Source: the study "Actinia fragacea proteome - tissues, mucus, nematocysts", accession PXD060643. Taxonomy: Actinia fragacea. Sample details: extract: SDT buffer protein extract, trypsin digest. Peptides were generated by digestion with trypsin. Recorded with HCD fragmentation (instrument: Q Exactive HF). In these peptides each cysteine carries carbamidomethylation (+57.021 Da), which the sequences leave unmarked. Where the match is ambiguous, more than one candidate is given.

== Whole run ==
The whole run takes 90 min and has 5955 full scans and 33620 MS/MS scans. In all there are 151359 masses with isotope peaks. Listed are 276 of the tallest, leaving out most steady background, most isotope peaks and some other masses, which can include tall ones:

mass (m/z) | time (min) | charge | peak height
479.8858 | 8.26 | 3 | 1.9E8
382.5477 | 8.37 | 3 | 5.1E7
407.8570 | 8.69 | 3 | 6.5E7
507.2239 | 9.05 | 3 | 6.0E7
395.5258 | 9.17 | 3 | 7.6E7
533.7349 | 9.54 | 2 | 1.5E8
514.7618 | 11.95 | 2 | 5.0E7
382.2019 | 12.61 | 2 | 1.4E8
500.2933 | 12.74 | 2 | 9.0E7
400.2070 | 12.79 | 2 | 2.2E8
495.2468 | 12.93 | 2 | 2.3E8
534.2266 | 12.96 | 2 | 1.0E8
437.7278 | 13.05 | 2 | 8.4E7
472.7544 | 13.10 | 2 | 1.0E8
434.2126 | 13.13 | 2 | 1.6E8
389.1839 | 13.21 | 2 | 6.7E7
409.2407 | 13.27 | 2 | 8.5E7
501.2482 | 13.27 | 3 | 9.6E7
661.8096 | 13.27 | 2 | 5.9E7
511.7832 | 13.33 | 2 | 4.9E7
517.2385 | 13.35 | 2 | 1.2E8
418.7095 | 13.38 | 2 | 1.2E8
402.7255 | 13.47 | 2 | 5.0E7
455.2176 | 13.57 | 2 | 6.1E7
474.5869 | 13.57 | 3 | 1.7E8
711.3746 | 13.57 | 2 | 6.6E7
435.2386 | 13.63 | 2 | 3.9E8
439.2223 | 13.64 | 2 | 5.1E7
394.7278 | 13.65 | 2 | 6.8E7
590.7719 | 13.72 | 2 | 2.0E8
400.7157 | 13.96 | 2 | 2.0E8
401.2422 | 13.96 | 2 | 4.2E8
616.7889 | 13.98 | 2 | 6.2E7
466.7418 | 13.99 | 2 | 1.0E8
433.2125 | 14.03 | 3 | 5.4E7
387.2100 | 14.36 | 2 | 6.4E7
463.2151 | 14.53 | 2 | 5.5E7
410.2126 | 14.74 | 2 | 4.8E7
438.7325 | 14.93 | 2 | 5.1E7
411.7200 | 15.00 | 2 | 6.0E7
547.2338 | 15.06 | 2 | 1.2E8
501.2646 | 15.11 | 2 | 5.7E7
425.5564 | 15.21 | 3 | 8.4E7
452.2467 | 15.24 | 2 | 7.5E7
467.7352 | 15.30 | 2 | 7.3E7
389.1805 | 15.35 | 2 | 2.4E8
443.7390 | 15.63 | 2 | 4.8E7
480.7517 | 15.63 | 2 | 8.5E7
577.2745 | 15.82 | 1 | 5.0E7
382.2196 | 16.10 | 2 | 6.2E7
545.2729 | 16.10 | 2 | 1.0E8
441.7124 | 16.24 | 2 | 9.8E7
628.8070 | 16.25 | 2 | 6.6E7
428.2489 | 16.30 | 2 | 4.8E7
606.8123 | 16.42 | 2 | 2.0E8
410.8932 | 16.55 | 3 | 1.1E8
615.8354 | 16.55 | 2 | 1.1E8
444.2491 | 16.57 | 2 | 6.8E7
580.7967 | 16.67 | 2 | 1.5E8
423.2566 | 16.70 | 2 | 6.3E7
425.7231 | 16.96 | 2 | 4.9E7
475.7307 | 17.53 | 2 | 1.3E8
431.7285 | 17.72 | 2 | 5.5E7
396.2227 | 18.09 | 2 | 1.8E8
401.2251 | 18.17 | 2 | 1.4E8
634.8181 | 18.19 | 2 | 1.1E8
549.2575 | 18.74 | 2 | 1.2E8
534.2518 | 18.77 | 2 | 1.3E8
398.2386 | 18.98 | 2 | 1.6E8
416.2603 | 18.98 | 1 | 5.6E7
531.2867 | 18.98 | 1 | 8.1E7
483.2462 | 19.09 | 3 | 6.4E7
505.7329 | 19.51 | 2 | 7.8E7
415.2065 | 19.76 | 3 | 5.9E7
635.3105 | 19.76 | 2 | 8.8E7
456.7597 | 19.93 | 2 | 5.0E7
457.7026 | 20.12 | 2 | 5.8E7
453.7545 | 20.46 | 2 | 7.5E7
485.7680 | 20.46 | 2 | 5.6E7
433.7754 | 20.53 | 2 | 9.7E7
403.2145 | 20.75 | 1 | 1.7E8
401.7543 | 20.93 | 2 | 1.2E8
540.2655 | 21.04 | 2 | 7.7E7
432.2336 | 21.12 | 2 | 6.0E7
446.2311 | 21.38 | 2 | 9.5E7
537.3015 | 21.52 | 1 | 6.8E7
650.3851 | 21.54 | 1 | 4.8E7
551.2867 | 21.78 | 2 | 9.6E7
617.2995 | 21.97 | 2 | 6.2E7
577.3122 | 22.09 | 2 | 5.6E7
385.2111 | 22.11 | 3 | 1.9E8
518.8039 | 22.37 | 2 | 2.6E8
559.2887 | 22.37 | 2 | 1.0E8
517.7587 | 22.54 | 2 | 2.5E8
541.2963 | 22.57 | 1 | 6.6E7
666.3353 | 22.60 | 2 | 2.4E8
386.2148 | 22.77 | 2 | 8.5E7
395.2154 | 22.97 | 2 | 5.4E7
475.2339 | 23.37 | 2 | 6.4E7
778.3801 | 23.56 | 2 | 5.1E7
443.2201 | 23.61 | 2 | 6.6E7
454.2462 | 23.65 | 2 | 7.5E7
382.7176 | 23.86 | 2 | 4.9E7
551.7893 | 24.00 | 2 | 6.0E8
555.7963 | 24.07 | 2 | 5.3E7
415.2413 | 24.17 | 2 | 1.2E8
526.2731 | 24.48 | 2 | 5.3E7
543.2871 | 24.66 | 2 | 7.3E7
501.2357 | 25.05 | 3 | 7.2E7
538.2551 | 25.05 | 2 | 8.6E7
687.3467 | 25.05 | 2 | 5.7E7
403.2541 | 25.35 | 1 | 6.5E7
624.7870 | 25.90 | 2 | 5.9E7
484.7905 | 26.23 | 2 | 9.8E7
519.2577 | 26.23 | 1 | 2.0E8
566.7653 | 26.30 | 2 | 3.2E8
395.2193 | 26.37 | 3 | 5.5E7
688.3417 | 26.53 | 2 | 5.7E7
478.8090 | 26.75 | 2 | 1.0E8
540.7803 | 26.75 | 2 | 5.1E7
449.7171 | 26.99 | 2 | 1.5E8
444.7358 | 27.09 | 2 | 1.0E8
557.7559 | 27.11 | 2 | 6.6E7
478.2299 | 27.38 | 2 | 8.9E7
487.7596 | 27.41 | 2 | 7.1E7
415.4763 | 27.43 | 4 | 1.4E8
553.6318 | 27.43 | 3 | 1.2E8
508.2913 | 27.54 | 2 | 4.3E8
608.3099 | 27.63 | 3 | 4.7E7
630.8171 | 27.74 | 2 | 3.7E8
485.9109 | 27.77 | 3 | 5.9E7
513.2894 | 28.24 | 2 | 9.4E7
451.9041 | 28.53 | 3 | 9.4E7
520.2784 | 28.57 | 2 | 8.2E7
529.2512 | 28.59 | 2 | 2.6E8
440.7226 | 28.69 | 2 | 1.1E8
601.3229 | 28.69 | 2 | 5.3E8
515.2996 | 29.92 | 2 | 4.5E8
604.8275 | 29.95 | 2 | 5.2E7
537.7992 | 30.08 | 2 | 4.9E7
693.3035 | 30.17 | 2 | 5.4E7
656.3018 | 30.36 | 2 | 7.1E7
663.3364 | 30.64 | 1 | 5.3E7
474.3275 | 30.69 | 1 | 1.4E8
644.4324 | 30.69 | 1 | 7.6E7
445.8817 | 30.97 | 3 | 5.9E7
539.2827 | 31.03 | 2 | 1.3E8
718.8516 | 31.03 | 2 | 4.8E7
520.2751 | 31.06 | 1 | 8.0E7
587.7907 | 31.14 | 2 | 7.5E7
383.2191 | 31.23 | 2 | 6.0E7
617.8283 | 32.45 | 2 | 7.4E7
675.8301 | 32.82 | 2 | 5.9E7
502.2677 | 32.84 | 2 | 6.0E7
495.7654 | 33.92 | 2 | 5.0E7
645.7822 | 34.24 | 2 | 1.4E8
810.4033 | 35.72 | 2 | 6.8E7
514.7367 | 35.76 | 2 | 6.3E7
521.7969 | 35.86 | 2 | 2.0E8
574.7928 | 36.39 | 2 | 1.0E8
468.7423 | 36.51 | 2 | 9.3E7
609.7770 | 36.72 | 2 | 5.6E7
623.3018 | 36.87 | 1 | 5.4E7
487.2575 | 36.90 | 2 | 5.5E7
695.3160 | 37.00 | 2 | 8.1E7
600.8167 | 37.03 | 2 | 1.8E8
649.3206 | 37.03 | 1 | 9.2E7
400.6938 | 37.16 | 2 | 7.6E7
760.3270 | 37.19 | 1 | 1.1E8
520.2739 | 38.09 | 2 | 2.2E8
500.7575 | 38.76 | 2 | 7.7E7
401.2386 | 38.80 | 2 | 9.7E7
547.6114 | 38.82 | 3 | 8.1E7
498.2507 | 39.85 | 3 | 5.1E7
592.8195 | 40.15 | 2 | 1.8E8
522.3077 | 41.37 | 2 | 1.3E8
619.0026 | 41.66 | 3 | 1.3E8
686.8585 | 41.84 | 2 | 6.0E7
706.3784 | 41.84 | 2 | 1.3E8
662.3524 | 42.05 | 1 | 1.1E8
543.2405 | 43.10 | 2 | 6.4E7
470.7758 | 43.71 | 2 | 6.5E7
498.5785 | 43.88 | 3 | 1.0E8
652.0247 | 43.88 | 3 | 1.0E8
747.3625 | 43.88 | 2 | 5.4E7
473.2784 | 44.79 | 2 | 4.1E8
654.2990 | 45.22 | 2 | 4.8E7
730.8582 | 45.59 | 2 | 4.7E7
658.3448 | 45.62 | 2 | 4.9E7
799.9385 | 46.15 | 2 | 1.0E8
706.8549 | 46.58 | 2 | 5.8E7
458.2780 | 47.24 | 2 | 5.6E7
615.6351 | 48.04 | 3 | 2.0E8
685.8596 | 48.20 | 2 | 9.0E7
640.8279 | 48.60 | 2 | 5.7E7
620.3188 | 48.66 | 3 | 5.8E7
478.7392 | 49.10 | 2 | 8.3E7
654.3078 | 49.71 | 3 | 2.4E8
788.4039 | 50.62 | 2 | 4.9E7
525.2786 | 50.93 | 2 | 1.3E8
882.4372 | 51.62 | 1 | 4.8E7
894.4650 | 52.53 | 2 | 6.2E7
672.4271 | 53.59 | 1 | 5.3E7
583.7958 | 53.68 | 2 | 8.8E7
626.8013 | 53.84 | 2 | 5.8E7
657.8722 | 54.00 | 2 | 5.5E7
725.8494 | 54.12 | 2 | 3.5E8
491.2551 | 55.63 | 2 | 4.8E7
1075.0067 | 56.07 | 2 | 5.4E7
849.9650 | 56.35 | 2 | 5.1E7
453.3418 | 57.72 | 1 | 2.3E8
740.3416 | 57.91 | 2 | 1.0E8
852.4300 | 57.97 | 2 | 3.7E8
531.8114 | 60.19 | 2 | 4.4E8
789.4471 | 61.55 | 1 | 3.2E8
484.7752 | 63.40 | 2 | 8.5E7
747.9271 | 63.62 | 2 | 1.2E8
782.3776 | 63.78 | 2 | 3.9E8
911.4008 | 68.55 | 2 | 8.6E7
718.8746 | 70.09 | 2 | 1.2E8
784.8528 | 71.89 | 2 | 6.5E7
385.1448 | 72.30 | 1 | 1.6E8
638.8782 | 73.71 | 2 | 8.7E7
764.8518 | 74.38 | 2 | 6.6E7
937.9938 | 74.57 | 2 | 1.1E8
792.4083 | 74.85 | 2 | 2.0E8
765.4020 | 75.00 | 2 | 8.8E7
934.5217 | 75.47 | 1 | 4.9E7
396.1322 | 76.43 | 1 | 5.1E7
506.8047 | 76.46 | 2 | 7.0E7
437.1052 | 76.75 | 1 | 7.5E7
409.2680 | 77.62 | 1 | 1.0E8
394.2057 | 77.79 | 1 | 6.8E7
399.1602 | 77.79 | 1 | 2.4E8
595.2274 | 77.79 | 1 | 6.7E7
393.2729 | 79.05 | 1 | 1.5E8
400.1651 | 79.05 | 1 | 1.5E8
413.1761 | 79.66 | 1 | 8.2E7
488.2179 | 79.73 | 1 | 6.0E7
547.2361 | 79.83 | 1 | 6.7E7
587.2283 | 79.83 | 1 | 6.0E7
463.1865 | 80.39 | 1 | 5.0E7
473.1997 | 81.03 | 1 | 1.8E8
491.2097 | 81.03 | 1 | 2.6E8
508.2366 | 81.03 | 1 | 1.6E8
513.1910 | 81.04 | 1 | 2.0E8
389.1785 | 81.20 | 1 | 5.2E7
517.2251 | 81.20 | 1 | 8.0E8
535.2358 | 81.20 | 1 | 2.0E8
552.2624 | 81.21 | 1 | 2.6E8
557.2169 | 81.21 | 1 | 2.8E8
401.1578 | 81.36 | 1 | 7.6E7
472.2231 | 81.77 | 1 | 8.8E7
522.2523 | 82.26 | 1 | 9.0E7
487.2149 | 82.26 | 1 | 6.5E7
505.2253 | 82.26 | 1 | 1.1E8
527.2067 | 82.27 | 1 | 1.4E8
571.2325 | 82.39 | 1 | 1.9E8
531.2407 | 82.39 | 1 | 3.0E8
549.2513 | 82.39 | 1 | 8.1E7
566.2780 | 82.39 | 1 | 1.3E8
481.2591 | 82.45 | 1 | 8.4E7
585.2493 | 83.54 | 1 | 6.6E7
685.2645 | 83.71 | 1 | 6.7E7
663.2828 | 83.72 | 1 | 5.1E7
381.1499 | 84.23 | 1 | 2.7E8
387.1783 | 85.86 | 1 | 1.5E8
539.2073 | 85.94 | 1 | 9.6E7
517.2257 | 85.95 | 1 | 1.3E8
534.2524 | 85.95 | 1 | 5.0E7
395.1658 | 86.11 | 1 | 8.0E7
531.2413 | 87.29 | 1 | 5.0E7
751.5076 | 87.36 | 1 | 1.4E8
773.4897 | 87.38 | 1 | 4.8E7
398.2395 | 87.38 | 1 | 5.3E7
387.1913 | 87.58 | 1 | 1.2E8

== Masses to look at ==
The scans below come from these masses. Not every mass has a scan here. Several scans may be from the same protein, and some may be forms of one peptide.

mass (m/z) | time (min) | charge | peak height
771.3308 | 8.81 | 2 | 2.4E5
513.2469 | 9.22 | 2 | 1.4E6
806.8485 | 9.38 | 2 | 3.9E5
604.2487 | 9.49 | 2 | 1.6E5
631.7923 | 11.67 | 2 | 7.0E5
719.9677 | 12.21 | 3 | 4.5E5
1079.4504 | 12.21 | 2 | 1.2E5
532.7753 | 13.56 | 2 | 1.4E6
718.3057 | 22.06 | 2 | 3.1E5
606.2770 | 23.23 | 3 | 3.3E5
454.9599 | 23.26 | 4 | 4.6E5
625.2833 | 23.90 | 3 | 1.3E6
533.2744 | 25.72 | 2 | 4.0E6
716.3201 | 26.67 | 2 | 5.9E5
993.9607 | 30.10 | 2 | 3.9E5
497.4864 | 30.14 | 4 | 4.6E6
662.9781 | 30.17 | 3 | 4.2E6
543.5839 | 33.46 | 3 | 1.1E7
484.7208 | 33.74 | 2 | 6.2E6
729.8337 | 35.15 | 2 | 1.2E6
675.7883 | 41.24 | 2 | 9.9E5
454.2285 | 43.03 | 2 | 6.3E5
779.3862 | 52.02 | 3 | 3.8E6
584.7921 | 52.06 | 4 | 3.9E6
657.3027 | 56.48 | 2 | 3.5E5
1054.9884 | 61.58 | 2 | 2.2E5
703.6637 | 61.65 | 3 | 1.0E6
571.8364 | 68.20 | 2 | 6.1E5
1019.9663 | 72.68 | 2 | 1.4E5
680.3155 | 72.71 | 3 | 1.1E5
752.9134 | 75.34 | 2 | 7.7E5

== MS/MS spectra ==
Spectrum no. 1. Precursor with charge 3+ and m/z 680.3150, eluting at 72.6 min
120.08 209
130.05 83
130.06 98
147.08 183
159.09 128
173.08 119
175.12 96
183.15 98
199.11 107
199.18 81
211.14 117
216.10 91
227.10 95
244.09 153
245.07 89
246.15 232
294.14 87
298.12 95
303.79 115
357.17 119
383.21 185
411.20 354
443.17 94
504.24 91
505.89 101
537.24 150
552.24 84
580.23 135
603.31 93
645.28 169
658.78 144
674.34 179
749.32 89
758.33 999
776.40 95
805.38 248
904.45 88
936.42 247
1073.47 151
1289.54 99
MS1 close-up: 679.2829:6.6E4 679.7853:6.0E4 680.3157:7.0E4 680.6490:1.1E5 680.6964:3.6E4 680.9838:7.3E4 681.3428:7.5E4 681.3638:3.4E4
Fragment annotation: 159.09 (imm(W)); 175.12 (y1); 183.15 (LP-CO internal); 199.11 (PE-CO internal); 211.14 (LP internal); 227.10 (PE internal); 246.15 (y2); 298.12 (b2); 383.21 (a3); 411.20 (b3); 443.17 (PETD internal); 504.24 (y4); 537.24 (y9^2); 580.23 (PETDH internal); 603.31 (y5); 645.28 (y11^2); 674.34 (y6); 749.32 (y13-H2O^2); 758.33 (y13^2); 805.38 (y7); 936.42 (y8); 1073.47 (y9); 1289.54 (y11)
Best candidate: (pyro)-QWILPETDHMMAVEEAR [99%]
Protein: Reticulocalbin-3 (LOC116294961, A0A6P8HQ76, Actinia tenebrosa)

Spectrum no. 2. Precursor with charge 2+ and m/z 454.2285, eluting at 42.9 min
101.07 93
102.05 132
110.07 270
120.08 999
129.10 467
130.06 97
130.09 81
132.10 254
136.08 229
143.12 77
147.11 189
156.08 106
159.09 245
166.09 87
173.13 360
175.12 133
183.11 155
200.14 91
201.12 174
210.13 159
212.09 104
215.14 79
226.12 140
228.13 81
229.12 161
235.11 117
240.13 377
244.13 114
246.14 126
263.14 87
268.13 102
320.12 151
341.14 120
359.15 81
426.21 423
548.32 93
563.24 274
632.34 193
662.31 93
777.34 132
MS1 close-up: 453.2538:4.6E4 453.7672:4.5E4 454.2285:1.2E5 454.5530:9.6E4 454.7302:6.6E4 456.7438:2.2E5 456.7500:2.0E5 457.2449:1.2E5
Fragment annotation: 120.08 (imm(F)); 132.10 (y1); 226.12 (b2-H2O); 228.13 (y2-H2O); 229.12 (y2-NH3); 244.13 (b2); 246.14 (y2); 320.12 (DGF internal); 341.14 (b3-H2O); 359.15 (b3); 563.24 (b5); 662.31 (b6)
Best candidate: DKDGFVNL [99%]
Protein: Reticulocalbin-3 (LOC116294961, A0A6P8HQ76, Actinia tenebrosa)

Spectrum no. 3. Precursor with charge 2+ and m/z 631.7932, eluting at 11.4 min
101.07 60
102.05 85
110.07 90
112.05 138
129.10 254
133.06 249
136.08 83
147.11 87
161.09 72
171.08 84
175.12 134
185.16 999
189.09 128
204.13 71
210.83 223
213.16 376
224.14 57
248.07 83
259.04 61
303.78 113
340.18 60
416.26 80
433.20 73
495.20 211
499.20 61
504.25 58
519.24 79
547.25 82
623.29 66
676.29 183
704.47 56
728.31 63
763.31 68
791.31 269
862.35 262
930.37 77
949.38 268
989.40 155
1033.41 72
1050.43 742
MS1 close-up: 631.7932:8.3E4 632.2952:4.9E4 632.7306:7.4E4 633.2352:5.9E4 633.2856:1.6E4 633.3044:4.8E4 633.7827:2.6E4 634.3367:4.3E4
Fragment annotation: 102.05 (imm(E)); 129.10 (y1-H2O); 147.11 (y1); 161.09 (TS-CO internal); 171.08 (TS-H2O internal); 185.16 (a2); 189.09 (TS internal); 204.13 (y2); 213.16 (b2); 433.20 (y4); 547.25 (y5); 676.29 (y6); 791.31 (y7); 862.35 (y8); 949.38 (y9); 1033.41 (y10-NH3); 1050.43 (y10)
Best candidate: LVTSADENNDGK [99%]
Protein: Reticulocalbin-3 (LOC116294961, A0A6P8HQ76, Actinia tenebrosa)

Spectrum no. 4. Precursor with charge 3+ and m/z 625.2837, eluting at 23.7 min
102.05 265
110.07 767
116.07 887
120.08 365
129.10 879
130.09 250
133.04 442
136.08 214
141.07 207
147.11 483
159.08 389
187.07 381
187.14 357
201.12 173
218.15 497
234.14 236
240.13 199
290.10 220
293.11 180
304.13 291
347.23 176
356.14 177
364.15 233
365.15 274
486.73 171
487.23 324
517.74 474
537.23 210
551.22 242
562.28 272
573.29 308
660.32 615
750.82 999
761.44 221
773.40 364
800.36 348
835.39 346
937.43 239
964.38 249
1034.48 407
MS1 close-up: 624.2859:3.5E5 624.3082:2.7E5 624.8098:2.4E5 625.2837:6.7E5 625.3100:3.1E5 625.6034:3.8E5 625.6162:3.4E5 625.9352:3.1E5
Fragment annotation: 102.05 (imm(E)); 110.07 (imm(H)); 120.08 (imm(F)); 129.10 (y1-H2O); 130.09 (y1-NH3); 147.11 (y1); 159.08 (a2); 187.07 (b2); 201.12 (y2-NH3); 218.15 (y2); 356.14 (PEE internal); 551.22 (b9^2); 573.29 (y5); 660.32 (y6); 773.40 (y7); 835.39 (y14-H2O^2); 937.43 (precursor^2); 964.38 (b8)
Best candidate: GEEKEEFDHLSPEEAK [90%]
Protein: Reticulocalbin-3 (LOC116294961, A0A6P8HQ76, Actinia tenebrosa)

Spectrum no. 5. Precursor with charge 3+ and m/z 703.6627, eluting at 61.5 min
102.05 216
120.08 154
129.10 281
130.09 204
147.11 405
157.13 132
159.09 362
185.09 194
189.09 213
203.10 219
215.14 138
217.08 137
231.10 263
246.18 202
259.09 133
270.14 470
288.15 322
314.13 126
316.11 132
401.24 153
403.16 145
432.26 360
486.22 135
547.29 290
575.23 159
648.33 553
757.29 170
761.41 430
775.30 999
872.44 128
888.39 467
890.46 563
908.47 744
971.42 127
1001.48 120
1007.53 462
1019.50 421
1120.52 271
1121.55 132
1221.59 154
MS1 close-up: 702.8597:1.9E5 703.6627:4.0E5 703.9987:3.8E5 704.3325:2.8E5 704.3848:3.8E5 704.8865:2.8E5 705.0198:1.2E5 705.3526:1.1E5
Fragment annotation: 102.05 (imm(E)); 129.10 (y1-H2O); 130.09 (y1-NH3); 147.11 (y1); 159.09 (imm(W)); 185.09 (TT-H2O internal); 189.09 (a2); 203.10 (TT internal); 215.14 (IT internal); 217.08 (b2); 231.10 (TE internal); 246.18 (y2); 259.09 (EE internal); 316.11 (DEA internal); 403.16 (TDW internal); 432.26 (y3); 486.22 (b9-H2O^2); 547.29 (y4); 575.23 (b5); 648.33 (y5); 757.29 (b7-H2O); 761.41 (y6); 775.30 (b7); 872.44 (y7-H2O); 888.39 (b8); 890.46 (y7); 971.42 (b9-H2O); 1001.48 (y8-H2O); 1019.50 (y8); 1221.59 (y10)
Best candidate: DTDKDEAITTEELTDWVK [99%]
Protein: Reticulocalbin-3 (LOC116294961, A0A6P8HQ76, Actinia tenebrosa)

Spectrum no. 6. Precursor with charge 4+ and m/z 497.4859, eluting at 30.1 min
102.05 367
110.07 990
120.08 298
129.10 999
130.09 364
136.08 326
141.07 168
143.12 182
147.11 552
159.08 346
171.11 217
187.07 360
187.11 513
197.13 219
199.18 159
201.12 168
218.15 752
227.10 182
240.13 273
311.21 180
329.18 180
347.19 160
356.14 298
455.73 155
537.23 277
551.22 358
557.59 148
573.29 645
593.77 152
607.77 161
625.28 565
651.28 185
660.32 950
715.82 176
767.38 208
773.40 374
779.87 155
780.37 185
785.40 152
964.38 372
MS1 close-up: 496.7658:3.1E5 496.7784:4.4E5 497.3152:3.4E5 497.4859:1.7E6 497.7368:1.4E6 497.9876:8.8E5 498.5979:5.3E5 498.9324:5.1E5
Against scan 4, the neutral mass is about 113.09 Da heavier. Recurring here: that scan's y1, y2, y5, y6 and y7. Moved by the same mass, divided by the ion's charge: scan 4's b9^2 to 607.77 (b10^2 here).
Fragment annotation: 102.05 (imm(E)); 110.07 (imm(H)); 120.08 (imm(F)); 129.10 (y1-H2O); 130.09 (y1-NH3); 143.12 (a2); 147.11 (y1); 159.08 (GE-CO internal); 171.11 (b2); 187.07 (GE internal); 201.12 (y2-NH3); 218.15 (y2); 227.10 (PE internal); 329.18 (y3-H2O); 347.19 (y3); 356.14 (PEE internal); 455.73 (y8^2); 573.29 (y5); 607.77 (b10^2); 625.28 (y16^3); 660.32 (y6); 715.82 (y12^2); 773.40 (y7); 779.87 (y13^2); 780.37 (y13^2 M+1)
Best candidate: LGEEKEEFDHLSPEEAK [99%]
Protein: Reticulocalbin-3 (LOC116294961, A0A6P8HQ76, Actinia tenebrosa)

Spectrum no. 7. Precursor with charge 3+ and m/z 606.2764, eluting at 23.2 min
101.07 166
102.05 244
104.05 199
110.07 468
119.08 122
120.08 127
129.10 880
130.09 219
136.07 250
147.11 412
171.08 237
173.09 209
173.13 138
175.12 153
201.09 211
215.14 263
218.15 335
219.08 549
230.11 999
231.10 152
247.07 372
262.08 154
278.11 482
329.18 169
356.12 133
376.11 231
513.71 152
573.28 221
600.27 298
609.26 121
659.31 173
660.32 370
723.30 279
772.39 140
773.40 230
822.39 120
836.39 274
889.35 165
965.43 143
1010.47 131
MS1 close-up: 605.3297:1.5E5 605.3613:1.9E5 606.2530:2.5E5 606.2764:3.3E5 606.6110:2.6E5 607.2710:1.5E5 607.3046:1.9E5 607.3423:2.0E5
Against scan 4, the neutral mass is about 57.02 Da lighter. Shared peaks include scan 4's y1, y2, y5, y6 and y7.
Fragment annotation: 102.05 (a1); 110.07 (imm(H)); 120.08 (imm(F)); 129.10 (y1-H2O); 130.09 (y1-NH3); 147.11 (y1); 173.09 (EA-CO internal); 201.09 (EA internal); 218.15 (y2); 231.10 (a2); 329.18 (y3-H2O); 513.71 (b8-H2O^2); 573.28 (y5); 600.27 (precursor-H2O^3); 660.32 (y6); 773.40 (y7); 889.35 (b7-H2O)
Best candidate: EEKEEFDHLSPEEAK [90%]
Protein: Reticulocalbin-3 (LOC116294961, A0A6P8HQ76, Actinia tenebrosa)

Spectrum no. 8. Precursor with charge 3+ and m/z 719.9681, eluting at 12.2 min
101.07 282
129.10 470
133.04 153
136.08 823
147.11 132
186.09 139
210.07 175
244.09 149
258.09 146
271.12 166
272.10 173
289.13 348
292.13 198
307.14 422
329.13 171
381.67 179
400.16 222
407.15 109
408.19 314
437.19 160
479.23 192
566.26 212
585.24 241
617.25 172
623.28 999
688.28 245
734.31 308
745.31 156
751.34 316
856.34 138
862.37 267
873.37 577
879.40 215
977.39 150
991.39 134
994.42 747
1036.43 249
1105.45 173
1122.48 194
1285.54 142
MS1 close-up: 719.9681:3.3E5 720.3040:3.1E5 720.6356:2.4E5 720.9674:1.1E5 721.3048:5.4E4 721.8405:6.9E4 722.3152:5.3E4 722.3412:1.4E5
Fragment annotation: 101.07 (imm(Q)); 129.10 (y1-H2O); 133.04 (a1); 136.08 (imm(Y)); 147.11 (y1); 186.09 (GQ internal); 244.09 (QD internal); 258.09 (PC internal); 271.12 (b2-H2O); 272.10 (b2-NH3); 289.13 (b2); 292.13 (QY internal); 307.14 (y2); 329.13 (PCA internal); 400.16 (PCAA internal); 407.15 (YQD internal); 408.19 (y3); 437.19 (b8^2); 479.23 (y4); 566.26 (y5); 585.24 (PCAAGQ internal); 617.25 (b5); 623.28 (y6); 688.28 (b6); 734.31 (y7-NH3); 745.31 (b7); 751.34 (y7); 856.34 (b8-NH3); 862.37 (y8-NH3); 873.37 (b8); 879.40 (y8); 977.39 (y9-NH3); 994.42 (y9); 1036.43 (b9); 1105.45 (y10-NH3); 1122.48 (y10); 1285.54 (y11)
Best candidate: CKPCAAGQYQDQQGSATCK [90%]
Protein: Sushi, von Willebrand factor type A, EGF and pentraxin domain-containing protein 1-like (LOC116304347, A0A6P8IUS3, Actinia tenebrosa)

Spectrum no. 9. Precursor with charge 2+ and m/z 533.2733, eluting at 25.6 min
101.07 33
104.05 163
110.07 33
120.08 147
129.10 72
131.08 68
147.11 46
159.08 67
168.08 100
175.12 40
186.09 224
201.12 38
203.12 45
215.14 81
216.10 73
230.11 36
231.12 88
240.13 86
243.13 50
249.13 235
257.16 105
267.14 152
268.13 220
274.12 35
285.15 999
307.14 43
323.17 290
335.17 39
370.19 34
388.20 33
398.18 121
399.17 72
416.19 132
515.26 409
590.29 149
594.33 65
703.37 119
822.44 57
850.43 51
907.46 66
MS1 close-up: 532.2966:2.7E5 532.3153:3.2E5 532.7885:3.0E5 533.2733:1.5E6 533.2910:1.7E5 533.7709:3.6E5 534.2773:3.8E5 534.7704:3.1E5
Fragment annotation: 101.07 (imm(Q)); 120.08 (imm(F)); 131.08 (a2); 159.08 (b2); 175.12 (y1); 216.10 (b3); 515.26 (b6-H2O); 590.29 (y5); 703.37 (y6); 850.43 (y7); 907.46 (y8)
Best candidate: SAGFLGQETR [90%]
Protein: Sushi, von Willebrand factor type A, EGF and pentraxin domain-containing protein 1-like (LOC116304347, A0A6P8IUS3, Actinia tenebrosa)

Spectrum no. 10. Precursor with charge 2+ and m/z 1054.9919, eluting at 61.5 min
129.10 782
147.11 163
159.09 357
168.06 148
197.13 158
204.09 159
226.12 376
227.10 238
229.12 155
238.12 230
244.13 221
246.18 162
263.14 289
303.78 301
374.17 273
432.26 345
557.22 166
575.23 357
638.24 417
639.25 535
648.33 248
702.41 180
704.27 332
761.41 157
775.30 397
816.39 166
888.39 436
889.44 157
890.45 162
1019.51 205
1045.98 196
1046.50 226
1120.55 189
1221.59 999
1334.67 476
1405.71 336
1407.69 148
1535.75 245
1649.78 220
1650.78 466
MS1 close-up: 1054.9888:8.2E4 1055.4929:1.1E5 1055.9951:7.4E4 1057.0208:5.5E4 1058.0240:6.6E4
The same neutral mass as scan 5, at another charge and at about the same time. Recurring here: that scan's y1, y2, y3, y5, y6, y7, y8 and y10.
Fragment annotation: 129.10 (y1-H2O); 147.11 (y1); 159.09 (imm(W)); 244.13 (DK internal); 246.18 (y2); 432.26 (y3); 557.22 (b5-H2O); 575.23 (b5); 648.33 (y5); 704.27 (b6); 761.41 (y6); 775.30 (b7); 816.39 (y14-H2O^2); 888.39 (b8); 889.44 (y15^2); 890.45 (y7); 1019.51 (y8); 1045.98 (precursor-H2O^2); 1120.55 (y9); 1221.59 (y10); 1334.67 (y11); 1405.71 (y12); 1649.78 (y14)
Best candidate: DTDKDEAITTEELTDWVK [99%]
Protein: Reticulocalbin-3 (LOC116294961, A0A6P8HQ76, Actinia tenebrosa)

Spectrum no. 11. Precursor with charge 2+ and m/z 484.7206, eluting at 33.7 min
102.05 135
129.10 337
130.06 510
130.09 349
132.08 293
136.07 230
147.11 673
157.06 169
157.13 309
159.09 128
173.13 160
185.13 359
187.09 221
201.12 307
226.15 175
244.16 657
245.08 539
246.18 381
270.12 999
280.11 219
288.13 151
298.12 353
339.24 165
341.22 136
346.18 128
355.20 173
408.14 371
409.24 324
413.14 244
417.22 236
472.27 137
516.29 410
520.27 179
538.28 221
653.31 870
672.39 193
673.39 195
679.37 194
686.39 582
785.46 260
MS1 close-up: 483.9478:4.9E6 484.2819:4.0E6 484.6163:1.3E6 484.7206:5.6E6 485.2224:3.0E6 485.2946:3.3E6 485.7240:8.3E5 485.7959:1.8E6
Fragment annotation: 102.05 (a1); 129.10 (y1-H2O); 130.09 (y1-NH3); 136.07 (imm(Y)); 147.11 (y1); 159.09 (imm(W)); 246.18 (y2); 288.13 (a2); 298.12 (b2-H2O); 408.14 (DEY internal); 409.24 (y3); 413.14 (b3-H2O); 520.27 (y4-H2O); 538.28 (y4); 653.31 (y5)
Best candidate: EWDEYVK [99%]
Protein: Reticulocalbin-3 (LOC116294961, A0A6P8HQ76, Actinia tenebrosa)

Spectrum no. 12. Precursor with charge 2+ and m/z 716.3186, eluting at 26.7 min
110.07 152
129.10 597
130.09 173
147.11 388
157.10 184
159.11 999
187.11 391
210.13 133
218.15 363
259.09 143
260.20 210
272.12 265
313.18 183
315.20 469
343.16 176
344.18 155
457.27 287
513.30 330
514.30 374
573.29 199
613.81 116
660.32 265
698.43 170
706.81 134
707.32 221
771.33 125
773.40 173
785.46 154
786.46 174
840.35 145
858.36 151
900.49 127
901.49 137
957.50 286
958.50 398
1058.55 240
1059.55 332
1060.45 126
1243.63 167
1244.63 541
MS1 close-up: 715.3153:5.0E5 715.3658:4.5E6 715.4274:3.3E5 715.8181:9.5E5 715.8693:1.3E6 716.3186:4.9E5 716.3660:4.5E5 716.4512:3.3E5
Fragment annotation: 110.07 (imm(H)); 129.10 (y1-H2O); 130.09 (y1-NH3); 147.11 (y1); 218.15 (y2); 259.09 (b2); 573.29 (y5); 660.32 (y6); 706.81 (precursor-H2O^2); 707.32 (precursor-H2O^2 M+1); 771.33 (b6); 773.40 (y7); 840.35 (b7-H2O); 858.36 (b7)
Best candidate: EEFDHLSPEEAK isolated at M+1 [90%]
Protein: Reticulocalbin-3 (LOC116294961, A0A6P8HQ76, Actinia tenebrosa)

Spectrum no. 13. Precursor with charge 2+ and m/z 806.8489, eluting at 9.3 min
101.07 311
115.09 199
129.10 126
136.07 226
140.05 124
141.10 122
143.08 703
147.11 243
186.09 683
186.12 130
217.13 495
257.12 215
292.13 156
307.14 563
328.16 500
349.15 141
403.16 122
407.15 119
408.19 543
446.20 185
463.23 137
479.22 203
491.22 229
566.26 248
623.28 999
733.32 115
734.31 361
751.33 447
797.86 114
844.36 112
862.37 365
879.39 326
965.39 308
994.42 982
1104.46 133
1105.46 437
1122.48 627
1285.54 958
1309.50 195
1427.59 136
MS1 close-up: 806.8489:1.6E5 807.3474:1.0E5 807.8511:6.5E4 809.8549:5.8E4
Relative to scan 8, this peptide measures about 545.20 Da lighter. Recurring here: that scan's y4, y5, y6, y7, y8, y9, y10 and y11. Shifted by that mass: that scan's b6 to 143.08 (b2 here), b8 to 328.16 (b4 here), b9 to 491.22 (b5 here).
Fragment annotation: 101.07 (imm(Q)); 115.09 (a2); 129.10 (y1-H2O); 136.07 (imm(Y)); 143.08 (b2); 147.11 (y1); 186.09 (GQ internal); 257.12 (QQ internal); 292.13 (QY internal); 307.14 (y2); 328.16 (b4); 349.15 (GQY internal); 407.15 (YQD internal); 408.19 (y3); 463.23 (a5); 479.22 (y4); 491.22 (b5); 566.26 (y5); 623.28 (y6); 733.32 (y7-H2O); 734.31 (b7); 751.33 (y7); 844.36 (b8-H2O); 862.37 (b8); 879.39 (y8); 994.42 (y9); 1104.46 (y10-H2O); 1105.46 (y10-NH3); 1122.48 (y10); 1285.54 (y11)
Best candidate: AAGQYQDQQGSATCK [99%]
Protein: Sushi, von Willebrand factor type A, EGF and pentraxin domain-containing protein 1-like (LOC116304347, A0A6P8IUS3, Actinia tenebrosa)

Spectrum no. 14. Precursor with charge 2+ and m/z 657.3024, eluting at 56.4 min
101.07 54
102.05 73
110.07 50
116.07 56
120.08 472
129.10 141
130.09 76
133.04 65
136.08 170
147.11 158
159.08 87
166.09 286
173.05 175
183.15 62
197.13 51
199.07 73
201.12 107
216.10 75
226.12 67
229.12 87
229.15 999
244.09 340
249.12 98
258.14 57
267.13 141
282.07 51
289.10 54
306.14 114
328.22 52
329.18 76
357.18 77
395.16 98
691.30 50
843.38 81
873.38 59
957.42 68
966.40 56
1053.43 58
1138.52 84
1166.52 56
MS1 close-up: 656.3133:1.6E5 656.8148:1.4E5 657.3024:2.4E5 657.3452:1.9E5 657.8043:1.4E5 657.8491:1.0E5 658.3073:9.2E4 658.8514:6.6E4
Fragment annotation: 102.05 (imm(E)); 120.08 (imm(F)); 166.09 (y1); 173.05 (b2); 216.10 (a3); 244.09 (b3); 249.12 (y2-H2O); 267.13 (y2); 306.14 (y3-H2O); 329.18 (a4); 357.18 (b4); 843.38 (b8); 957.42 (y8)
Best candidate: DGALDKNEFGTF [99%]
Protein: Reticulocalbin-3 (LOC116294961, A0A6P8HQ76, Actinia tenebrosa)

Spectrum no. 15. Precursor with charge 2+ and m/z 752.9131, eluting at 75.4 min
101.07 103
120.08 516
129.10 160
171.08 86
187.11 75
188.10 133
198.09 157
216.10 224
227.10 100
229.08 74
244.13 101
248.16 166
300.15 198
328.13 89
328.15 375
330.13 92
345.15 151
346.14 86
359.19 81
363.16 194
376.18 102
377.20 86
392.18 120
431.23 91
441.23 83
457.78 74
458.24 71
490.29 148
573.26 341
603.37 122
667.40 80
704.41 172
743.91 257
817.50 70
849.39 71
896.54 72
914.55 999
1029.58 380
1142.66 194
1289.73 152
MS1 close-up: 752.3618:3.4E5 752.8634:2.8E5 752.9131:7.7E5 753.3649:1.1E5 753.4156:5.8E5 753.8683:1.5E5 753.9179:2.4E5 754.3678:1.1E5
Fragment annotation: 101.07 (a1); 120.08 (imm(F)); 129.10 (y1-H2O); 188.10 (a2); 198.09 (b2-H2O); 216.10 (b2); 248.16 (y2); 345.15 (b3-H2O); 346.14 (b3-NH3); 359.19 (y3-H2O); 363.16 (b3); 376.18 (FLD internal); 377.20 (y3); 457.78 (y8^2); 458.24 (b4-H2O); 490.29 (y4); 573.26 (b5-H2O); 603.37 (y5); 667.40 (PLTLLE internal); 704.41 (y6); 743.91 (precursor-H2O^2); 817.50 (y7); 896.54 (y8-H2O); 914.55 (y8); 1029.58 (y9); 1142.66 (y10); 1289.73 (y11)
Best candidate: QSFLDPLTLLETK [99%]
Protein: Endophilin-A3-like (LOC116296801, A0A6P8HZC3, Actinia tenebrosa)

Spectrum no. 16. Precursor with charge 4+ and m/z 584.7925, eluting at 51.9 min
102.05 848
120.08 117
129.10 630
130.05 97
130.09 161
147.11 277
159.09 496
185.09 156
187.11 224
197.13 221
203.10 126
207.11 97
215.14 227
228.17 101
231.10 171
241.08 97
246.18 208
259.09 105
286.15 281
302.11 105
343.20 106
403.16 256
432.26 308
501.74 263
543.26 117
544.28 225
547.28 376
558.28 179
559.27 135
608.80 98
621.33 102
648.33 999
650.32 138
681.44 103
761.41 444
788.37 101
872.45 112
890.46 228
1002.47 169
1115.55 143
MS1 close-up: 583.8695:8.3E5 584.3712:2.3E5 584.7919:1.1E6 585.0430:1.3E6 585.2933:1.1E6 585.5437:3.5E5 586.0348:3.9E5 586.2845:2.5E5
Against scan 10, the neutral mass is about 227.17 Da heavier. The peaks in common include that scan's y1, y2, y3, y5, y6 and y7. Shifted by that mass: scan 10's b7 to 1002.47 (b9 here), b8 to 1115.55 (b10 here).
Fragment annotation: 102.05 (imm(E)); 129.10 (y1-H2O); 130.09 (y1-NH3); 147.11 (y1); 159.09 (imm(W)); 185.09 (TT-H2O internal); 197.13 (IT-H2O internal); 203.10 (TT internal); 215.14 (IT internal); 228.17 (b2); 231.10 (TE internal); 241.08 (EE-H2O internal); 246.18 (y2); 259.09 (EE internal); 286.15 (WV internal); 302.11 (DW internal); 343.20 (b3); 403.16 (TDW internal); 432.26 (y3); 501.74 (b9^2); 547.28 (y4); 558.28 (b10^2); 559.27 (b5); 608.80 (b11^2); 648.33 (y5); 650.32 (b12-H2O^2); 761.41 (y6); 788.37 (b14^2); 872.45 (y7-H2O); 890.46 (y7); 1002.47 (b9); 1115.55 (b10)
Best candidate: KVDTDKDEAITTEELTDWVK [99%]
Protein: Reticulocalbin-3 (LOC116294961, A0A6P8HQ76, Actinia tenebrosa)

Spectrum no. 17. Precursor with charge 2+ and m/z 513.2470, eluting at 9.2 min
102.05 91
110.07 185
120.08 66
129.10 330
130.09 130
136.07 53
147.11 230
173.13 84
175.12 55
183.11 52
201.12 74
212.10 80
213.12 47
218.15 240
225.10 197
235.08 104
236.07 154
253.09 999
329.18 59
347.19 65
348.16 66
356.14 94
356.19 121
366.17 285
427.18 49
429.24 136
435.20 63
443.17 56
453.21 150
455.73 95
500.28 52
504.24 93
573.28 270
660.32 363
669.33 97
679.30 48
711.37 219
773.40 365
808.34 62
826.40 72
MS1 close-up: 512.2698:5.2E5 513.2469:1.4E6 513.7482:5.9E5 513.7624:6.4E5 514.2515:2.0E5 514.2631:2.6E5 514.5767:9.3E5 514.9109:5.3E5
Relative to scan 7, the neutral mass is about 791.33 Da lighter. Recurring here: scan 7's y1, y2, y5, y6 and y7.
Fragment annotation: 102.05 (imm(E)); 110.07 (imm(H)); 129.10 (y1-H2O); 130.09 (y1-NH3); 147.11 (y1); 201.12 (y2-NH3); 218.15 (y2); 225.10 (a2); 235.08 (b2-H2O); 253.09 (b2); 329.18 (y3-H2O); 347.19 (y3); 348.16 (b3-H2O); 356.14 (PEE internal); 366.17 (b3); 427.18 (PEEA internal); 435.20 (b4-H2O); 443.17 (SPEE internal); 453.21 (b4); 455.73 (y8^2); 504.24 (precursor-H2O^2); 573.28 (y5); 660.32 (y6); 679.30 (b6); 773.40 (y7); 808.34 (b7)
Best candidate: DHLSPEEAK [99%]
Protein: Reticulocalbin-3 (LOC116294961, A0A6P8HQ76, Actinia tenebrosa)

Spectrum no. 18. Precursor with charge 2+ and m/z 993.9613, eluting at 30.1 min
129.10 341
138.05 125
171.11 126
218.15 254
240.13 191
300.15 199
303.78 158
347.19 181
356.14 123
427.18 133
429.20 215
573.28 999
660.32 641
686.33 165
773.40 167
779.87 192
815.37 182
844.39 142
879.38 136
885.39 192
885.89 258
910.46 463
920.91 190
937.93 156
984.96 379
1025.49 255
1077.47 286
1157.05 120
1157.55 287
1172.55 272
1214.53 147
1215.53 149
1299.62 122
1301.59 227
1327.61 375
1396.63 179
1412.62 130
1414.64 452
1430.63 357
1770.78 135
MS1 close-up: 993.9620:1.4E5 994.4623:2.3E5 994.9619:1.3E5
Same neutral mass as scan 6, in a different charge state and at about the same time. The peaks in common include scan 6's b2, y2, y3, y5, y6, y7 and y13^2.
Fragment annotation: 129.10 (y1-H2O); 171.11 (b2); 218.15 (y2); 300.15 (b3); 347.19 (y3); 356.14 (PEE internal); 427.18 (PEEA internal); 429.20 (b4); 573.28 (y5); 660.32 (y6); 686.33 (b6); 773.40 (y7); 779.87 (y13^2); 815.37 (b7); 844.39 (y14^2); 885.39 (b15^2); 885.89 (b15^2 M+1); 910.46 (y8); 920.91 (b16^2); 984.96 (precursor-H2O^2); 1025.49 (y9); 1077.47 (b9); 1172.55 (y10); 1214.53 (b10); 1299.62 (a11); 1301.59 (y11); 1327.61 (b11); 1396.63 (b12-H2O); 1412.62 (y12-H2O); 1414.64 (b12); 1430.63 (y12)
Best candidate: LGEEKEEFDHLSPEEAK [99%]
Protein: Reticulocalbin-3 (LOC116294961, A0A6P8HQ76, Actinia tenebrosa)

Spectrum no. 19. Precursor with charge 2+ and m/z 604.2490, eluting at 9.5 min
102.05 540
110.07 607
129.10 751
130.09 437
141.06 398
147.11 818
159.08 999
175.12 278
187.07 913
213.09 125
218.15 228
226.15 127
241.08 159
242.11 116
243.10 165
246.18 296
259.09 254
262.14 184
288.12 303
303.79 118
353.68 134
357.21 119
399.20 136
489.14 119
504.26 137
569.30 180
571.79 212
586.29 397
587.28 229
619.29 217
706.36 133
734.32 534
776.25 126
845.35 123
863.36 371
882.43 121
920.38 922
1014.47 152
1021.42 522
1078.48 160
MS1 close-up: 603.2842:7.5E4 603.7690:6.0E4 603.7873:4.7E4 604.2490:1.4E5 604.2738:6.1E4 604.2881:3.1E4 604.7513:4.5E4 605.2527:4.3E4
Fragment annotation: 102.05 (imm(E)); 129.10 (y1-H2O); 130.09 (y1-NH3); 147.11 (y1); 159.08 (a2); 187.07 (b2); 241.08 (EE-H2O internal); 246.18 (y2); 259.09 (EE internal); 288.12 (b3); 357.21 (y3-H2O); 489.14 (EDDE internal); 504.26 (y4); 619.29 (y5); 734.32 (y6); 845.35 (y7-H2O); 863.36 (y7); 920.38 (y8); 1021.42 (y9)
Best candidate: GETGEDDEEVK [99%]
Protein: Reticulocalbin-3 (LOC116294961, A0A6P8HQ76, Actinia tenebrosa)

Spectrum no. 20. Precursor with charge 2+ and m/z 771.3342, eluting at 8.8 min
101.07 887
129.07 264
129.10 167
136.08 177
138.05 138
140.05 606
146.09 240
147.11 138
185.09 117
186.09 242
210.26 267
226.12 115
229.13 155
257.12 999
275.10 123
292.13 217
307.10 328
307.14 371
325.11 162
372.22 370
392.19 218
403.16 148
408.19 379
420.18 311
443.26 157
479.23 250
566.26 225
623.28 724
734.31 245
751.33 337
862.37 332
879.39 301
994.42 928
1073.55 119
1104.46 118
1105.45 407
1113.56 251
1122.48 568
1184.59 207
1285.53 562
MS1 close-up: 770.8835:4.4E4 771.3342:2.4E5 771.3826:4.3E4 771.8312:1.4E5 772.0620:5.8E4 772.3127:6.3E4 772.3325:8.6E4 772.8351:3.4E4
Compared with scan 13, the neutral mass is about 71.03 Da lighter. Shared peaks include scan 13's y4, y5, y6, y7, y8, y9, y10 and y11. Moved by the same mass: that scan's b4 to 257.12 (b3 here), b5 to 420.18 (b4 here).
Fragment annotation: 101.07 (a2); 129.07 (b2); 129.10 (y1-H2O); 136.08 (imm(Y)); 147.11 (y1); 186.09 (GQ internal); 229.13 (a3); 257.12 (b3); 292.13 (QY internal); 307.14 (y2); 392.19 (a4); 403.16 (b4-NH3); 408.19 (y3); 420.18 (b4); 479.23 (y4); 566.26 (y5); 623.28 (y6); 734.31 (y7-NH3); 751.33 (y7); 862.37 (y8-NH3); 879.39 (y8); 994.42 (y9); 1104.46 (y10-H2O); 1105.45 (y10-NH3); 1122.48 (y10); 1285.53 (y11)
Best candidate: AGQYQDQQGSATCK [99%]
Protein: Sushi, von Willebrand factor type A, EGF and pentraxin domain-containing protein 1-like (LOC116304347, A0A6P8IUS3, Actinia tenebrosa)

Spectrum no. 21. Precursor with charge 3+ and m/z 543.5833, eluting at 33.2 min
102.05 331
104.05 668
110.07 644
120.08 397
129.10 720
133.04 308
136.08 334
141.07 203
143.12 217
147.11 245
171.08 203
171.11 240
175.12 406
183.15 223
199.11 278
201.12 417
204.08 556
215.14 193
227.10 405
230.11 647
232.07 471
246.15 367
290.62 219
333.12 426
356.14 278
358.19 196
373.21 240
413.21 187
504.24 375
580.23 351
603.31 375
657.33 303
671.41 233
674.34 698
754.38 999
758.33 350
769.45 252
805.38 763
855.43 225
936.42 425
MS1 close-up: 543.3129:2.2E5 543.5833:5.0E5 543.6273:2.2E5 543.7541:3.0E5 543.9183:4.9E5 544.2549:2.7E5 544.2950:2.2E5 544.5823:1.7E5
Against scan 1, this peptide measures about 410.20 Da lighter. Shared peaks include scan 1's y1, y2, y4, y5, y6, y7, y8 and y13^2.
Fragment annotation: 102.05 (imm(E)); 104.05 (imm(M)); 110.07 (imm(H)); 175.12 (y1); 183.15 (a2); 246.15 (y2); 504.24 (y4); 580.23 (PETDH internal); 603.31 (y5); 674.34 (y6); 758.33 (y13^2); 805.38 (y7); 936.42 (y8)
Best candidate: LPETDHMMAVEEAR [99%]
Protein: Reticulocalbin-3 (LOC116294961, A0A6P8HQ76, Actinia tenebrosa)

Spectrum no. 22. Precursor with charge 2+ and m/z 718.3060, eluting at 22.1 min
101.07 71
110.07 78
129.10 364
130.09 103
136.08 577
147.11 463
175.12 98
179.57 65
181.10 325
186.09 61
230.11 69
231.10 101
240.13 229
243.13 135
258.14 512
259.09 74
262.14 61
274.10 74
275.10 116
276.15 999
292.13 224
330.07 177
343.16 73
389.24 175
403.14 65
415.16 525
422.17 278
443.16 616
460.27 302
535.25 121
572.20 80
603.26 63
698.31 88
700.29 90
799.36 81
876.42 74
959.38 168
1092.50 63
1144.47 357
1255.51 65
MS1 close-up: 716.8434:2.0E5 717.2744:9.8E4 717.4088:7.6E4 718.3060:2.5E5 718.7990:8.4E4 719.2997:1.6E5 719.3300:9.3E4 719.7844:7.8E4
Fragment annotation: 101.07 (imm(Q)); 129.10 (y1-H2O); 130.09 (y1-NH3); 136.08 (imm(Y)); 147.11 (y1); 262.14 (y2); 275.10 (b2-NH3); 292.13 (b2); 422.17 (y3); 535.25 (y4); 698.31 (y5); 799.36 (y6); 959.38 (y7); 1144.47 (y9); 1255.51 (y10-NH3)
Best candidate: YQGQCTYICN(deam)K [90%]
Protein: Sushi, von Willebrand factor type A, EGF and pentraxin domain-containing protein 1-like (LOC116304347, A0A6P8IUS3, Actinia tenebrosa)

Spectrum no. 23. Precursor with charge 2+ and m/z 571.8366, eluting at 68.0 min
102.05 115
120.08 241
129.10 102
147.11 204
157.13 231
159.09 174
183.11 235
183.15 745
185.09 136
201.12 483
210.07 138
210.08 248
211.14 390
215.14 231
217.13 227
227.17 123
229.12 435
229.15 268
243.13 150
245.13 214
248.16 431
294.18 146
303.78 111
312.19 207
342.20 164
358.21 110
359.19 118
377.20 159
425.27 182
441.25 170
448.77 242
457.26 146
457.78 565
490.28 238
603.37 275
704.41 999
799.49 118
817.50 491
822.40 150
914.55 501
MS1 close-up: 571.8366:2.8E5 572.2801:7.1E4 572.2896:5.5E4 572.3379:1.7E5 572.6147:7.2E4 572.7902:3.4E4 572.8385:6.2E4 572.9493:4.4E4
Relative to scan 15, the neutral mass is about 362.15 Da lighter. Recurring here: scan 15's y2, y3, y4, y5, y6, y7, y8 and y8^2.
Fragment annotation: 102.05 (imm(E)); 129.10 (y1-H2O); 147.11 (y1); 183.15 (PL-CO internal); 201.12 (a2); 211.14 (PL internal); 215.14 (LT internal); 227.17 (LL internal); 229.12 (b2); 243.13 (LE internal); 248.16 (y2); 294.18 (PLT-H2O internal); 312.19 (PLT internal); 359.19 (y3-H2O); 377.20 (y3); 425.27 (PLTL internal); 448.77 (y8-H2O^2); 457.26 (TLLE internal); 457.78 (y8^2); 490.28 (y4); 603.37 (y5); 704.41 (y6); 799.49 (y7-H2O); 817.50 (y7); 914.55 (y8)
Best candidate: LDPLTLLETK [99%]
Protein: Endophilin-A3-like (LOC116296801, A0A6P8HZC3, Actinia tenebrosa)

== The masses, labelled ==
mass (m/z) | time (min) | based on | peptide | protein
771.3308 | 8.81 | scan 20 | AGQYQDQQGSATCK | Sushi, von Willebrand factor type A, EGF and pentraxin domain-containing protein 1-like (A0A6P8IUS3)
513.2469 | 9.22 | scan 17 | DHLSPEEAK | Reticulocalbin-3 (A0A6P8HQ76)
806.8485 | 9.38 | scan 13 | AAGQYQDQQGSATCK | Sushi, von Willebrand factor type A, EGF and pentraxin domain-containing protein 1-like (A0A6P8IUS3)
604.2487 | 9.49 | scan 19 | GETGEDDEEVK | Reticulocalbin-3 (A0A6P8HQ76)
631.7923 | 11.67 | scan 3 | LVTSADENNDGK | Reticulocalbin-3 (A0A6P8HQ76)
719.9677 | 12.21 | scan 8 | CKPCAAGQYQDQQGSATCK | Sushi, von Willebrand factor type A, EGF and pentraxin domain-containing protein 1-like (A0A6P8IUS3)
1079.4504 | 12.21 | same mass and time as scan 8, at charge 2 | CKPCAAGQYQDQQGSATCK | Sushi, von Willebrand factor type A, EGF and pentraxin domain-containing protein 1-like (A0A6P8IUS3)
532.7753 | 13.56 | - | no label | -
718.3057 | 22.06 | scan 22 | YQGQCTYICN(deam)K | Sushi, von Willebrand factor type A, EGF and pentraxin domain-containing protein 1-like (A0A6P8IUS3)
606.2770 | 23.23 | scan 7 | EEKEEFDHLSPEEAK | Reticulocalbin-3 (A0A6P8HQ76)
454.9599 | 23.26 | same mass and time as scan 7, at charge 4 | EEKEEFDHLSPEEAK | Reticulocalbin-3 (A0A6P8HQ76)
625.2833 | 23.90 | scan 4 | GEEKEEFDHLSPEEAK | Reticulocalbin-3 (A0A6P8HQ76)
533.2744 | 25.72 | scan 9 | SAGFLGQETR | Sushi, von Willebrand factor type A, EGF and pentraxin domain-containing protein 1-like (A0A6P8IUS3)
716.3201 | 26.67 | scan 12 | EEFDHLSPEEAK isolated at M+1 | Reticulocalbin-3 (A0A6P8HQ76)
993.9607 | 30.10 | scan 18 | LGEEKEEFDHLSPEEAK | Reticulocalbin-3 (A0A6P8HQ76)
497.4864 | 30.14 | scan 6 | LGEEKEEFDHLSPEEAK | Reticulocalbin-3 (A0A6P8HQ76)
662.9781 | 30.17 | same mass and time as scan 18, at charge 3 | LGEEKEEFDHLSPEEAK | Reticulocalbin-3 (A0A6P8HQ76)
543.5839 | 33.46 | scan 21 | LPETDHMMAVEEAR | Reticulocalbin-3 (A0A6P8HQ76)
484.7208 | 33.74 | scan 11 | EWDEYVK | Reticulocalbin-3 (A0A6P8HQ76)
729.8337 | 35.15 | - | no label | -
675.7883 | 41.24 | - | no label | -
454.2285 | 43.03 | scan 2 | DKDGFVNL | Reticulocalbin-3 (A0A6P8HQ76)
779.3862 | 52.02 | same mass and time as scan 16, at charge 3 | KVDTDKDEAITTEELTDWVK | Reticulocalbin-3 (A0A6P8HQ76)
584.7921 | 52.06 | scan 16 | KVDTDKDEAITTEELTDWVK | Reticulocalbin-3 (A0A6P8HQ76)
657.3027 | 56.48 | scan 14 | DGALDKNEFGTF | Reticulocalbin-3 (A0A6P8HQ76)
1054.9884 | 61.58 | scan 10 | DTDKDEAITTEELTDWVK | Reticulocalbin-3 (A0A6P8HQ76)
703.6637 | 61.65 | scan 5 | DTDKDEAITTEELTDWVK | Reticulocalbin-3 (A0A6P8HQ76)
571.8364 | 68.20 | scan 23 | LDPLTLLETK | Endophilin-A3-like (A0A6P8HZC3)
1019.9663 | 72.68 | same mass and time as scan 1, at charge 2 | (pyro)-QWILPETDHMMAVEEAR | Reticulocalbin-3 (A0A6P8HQ76)
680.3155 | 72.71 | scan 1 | (pyro)-QWILPETDHMMAVEEAR | Reticulocalbin-3 (A0A6P8HQ76)
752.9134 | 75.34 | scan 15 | QSFLDPLTLLETK | Endophilin-A3-like (A0A6P8HZC3)

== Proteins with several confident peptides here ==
- Scans 1, 2, 3, 4, 5, 6, 7, 10, 11, 12, 14, 16, 17, 18, 19 and 21: 14 peptides of Reticulocalbin-3 (LOC116294961, A0A6P8HQ76, Actinia tenebrosa). These scans cover residues 55-71, 80-99, 126-132, 136-146, 164-175, 199-206, 251-267 and 269-280 of its 310 residues.
- Scans 8, 9, 13, 20 and 22: 5 peptides of Sushi, von Willebrand factor type A, EGF and pentraxin domain-containing protein 1-like (LOC116304347, A0A6P8IUS3, Actinia tenebrosa). These scans cover residues 370-380, 674-692 and 810-819 of its 884 residues.
- Scans 15 and 23: 2 peptides of Endophilin-A3-like (LOC116296801, A0A6P8HZC3, Actinia tenebrosa). These scans cover residues 137-149 of its 352 residues.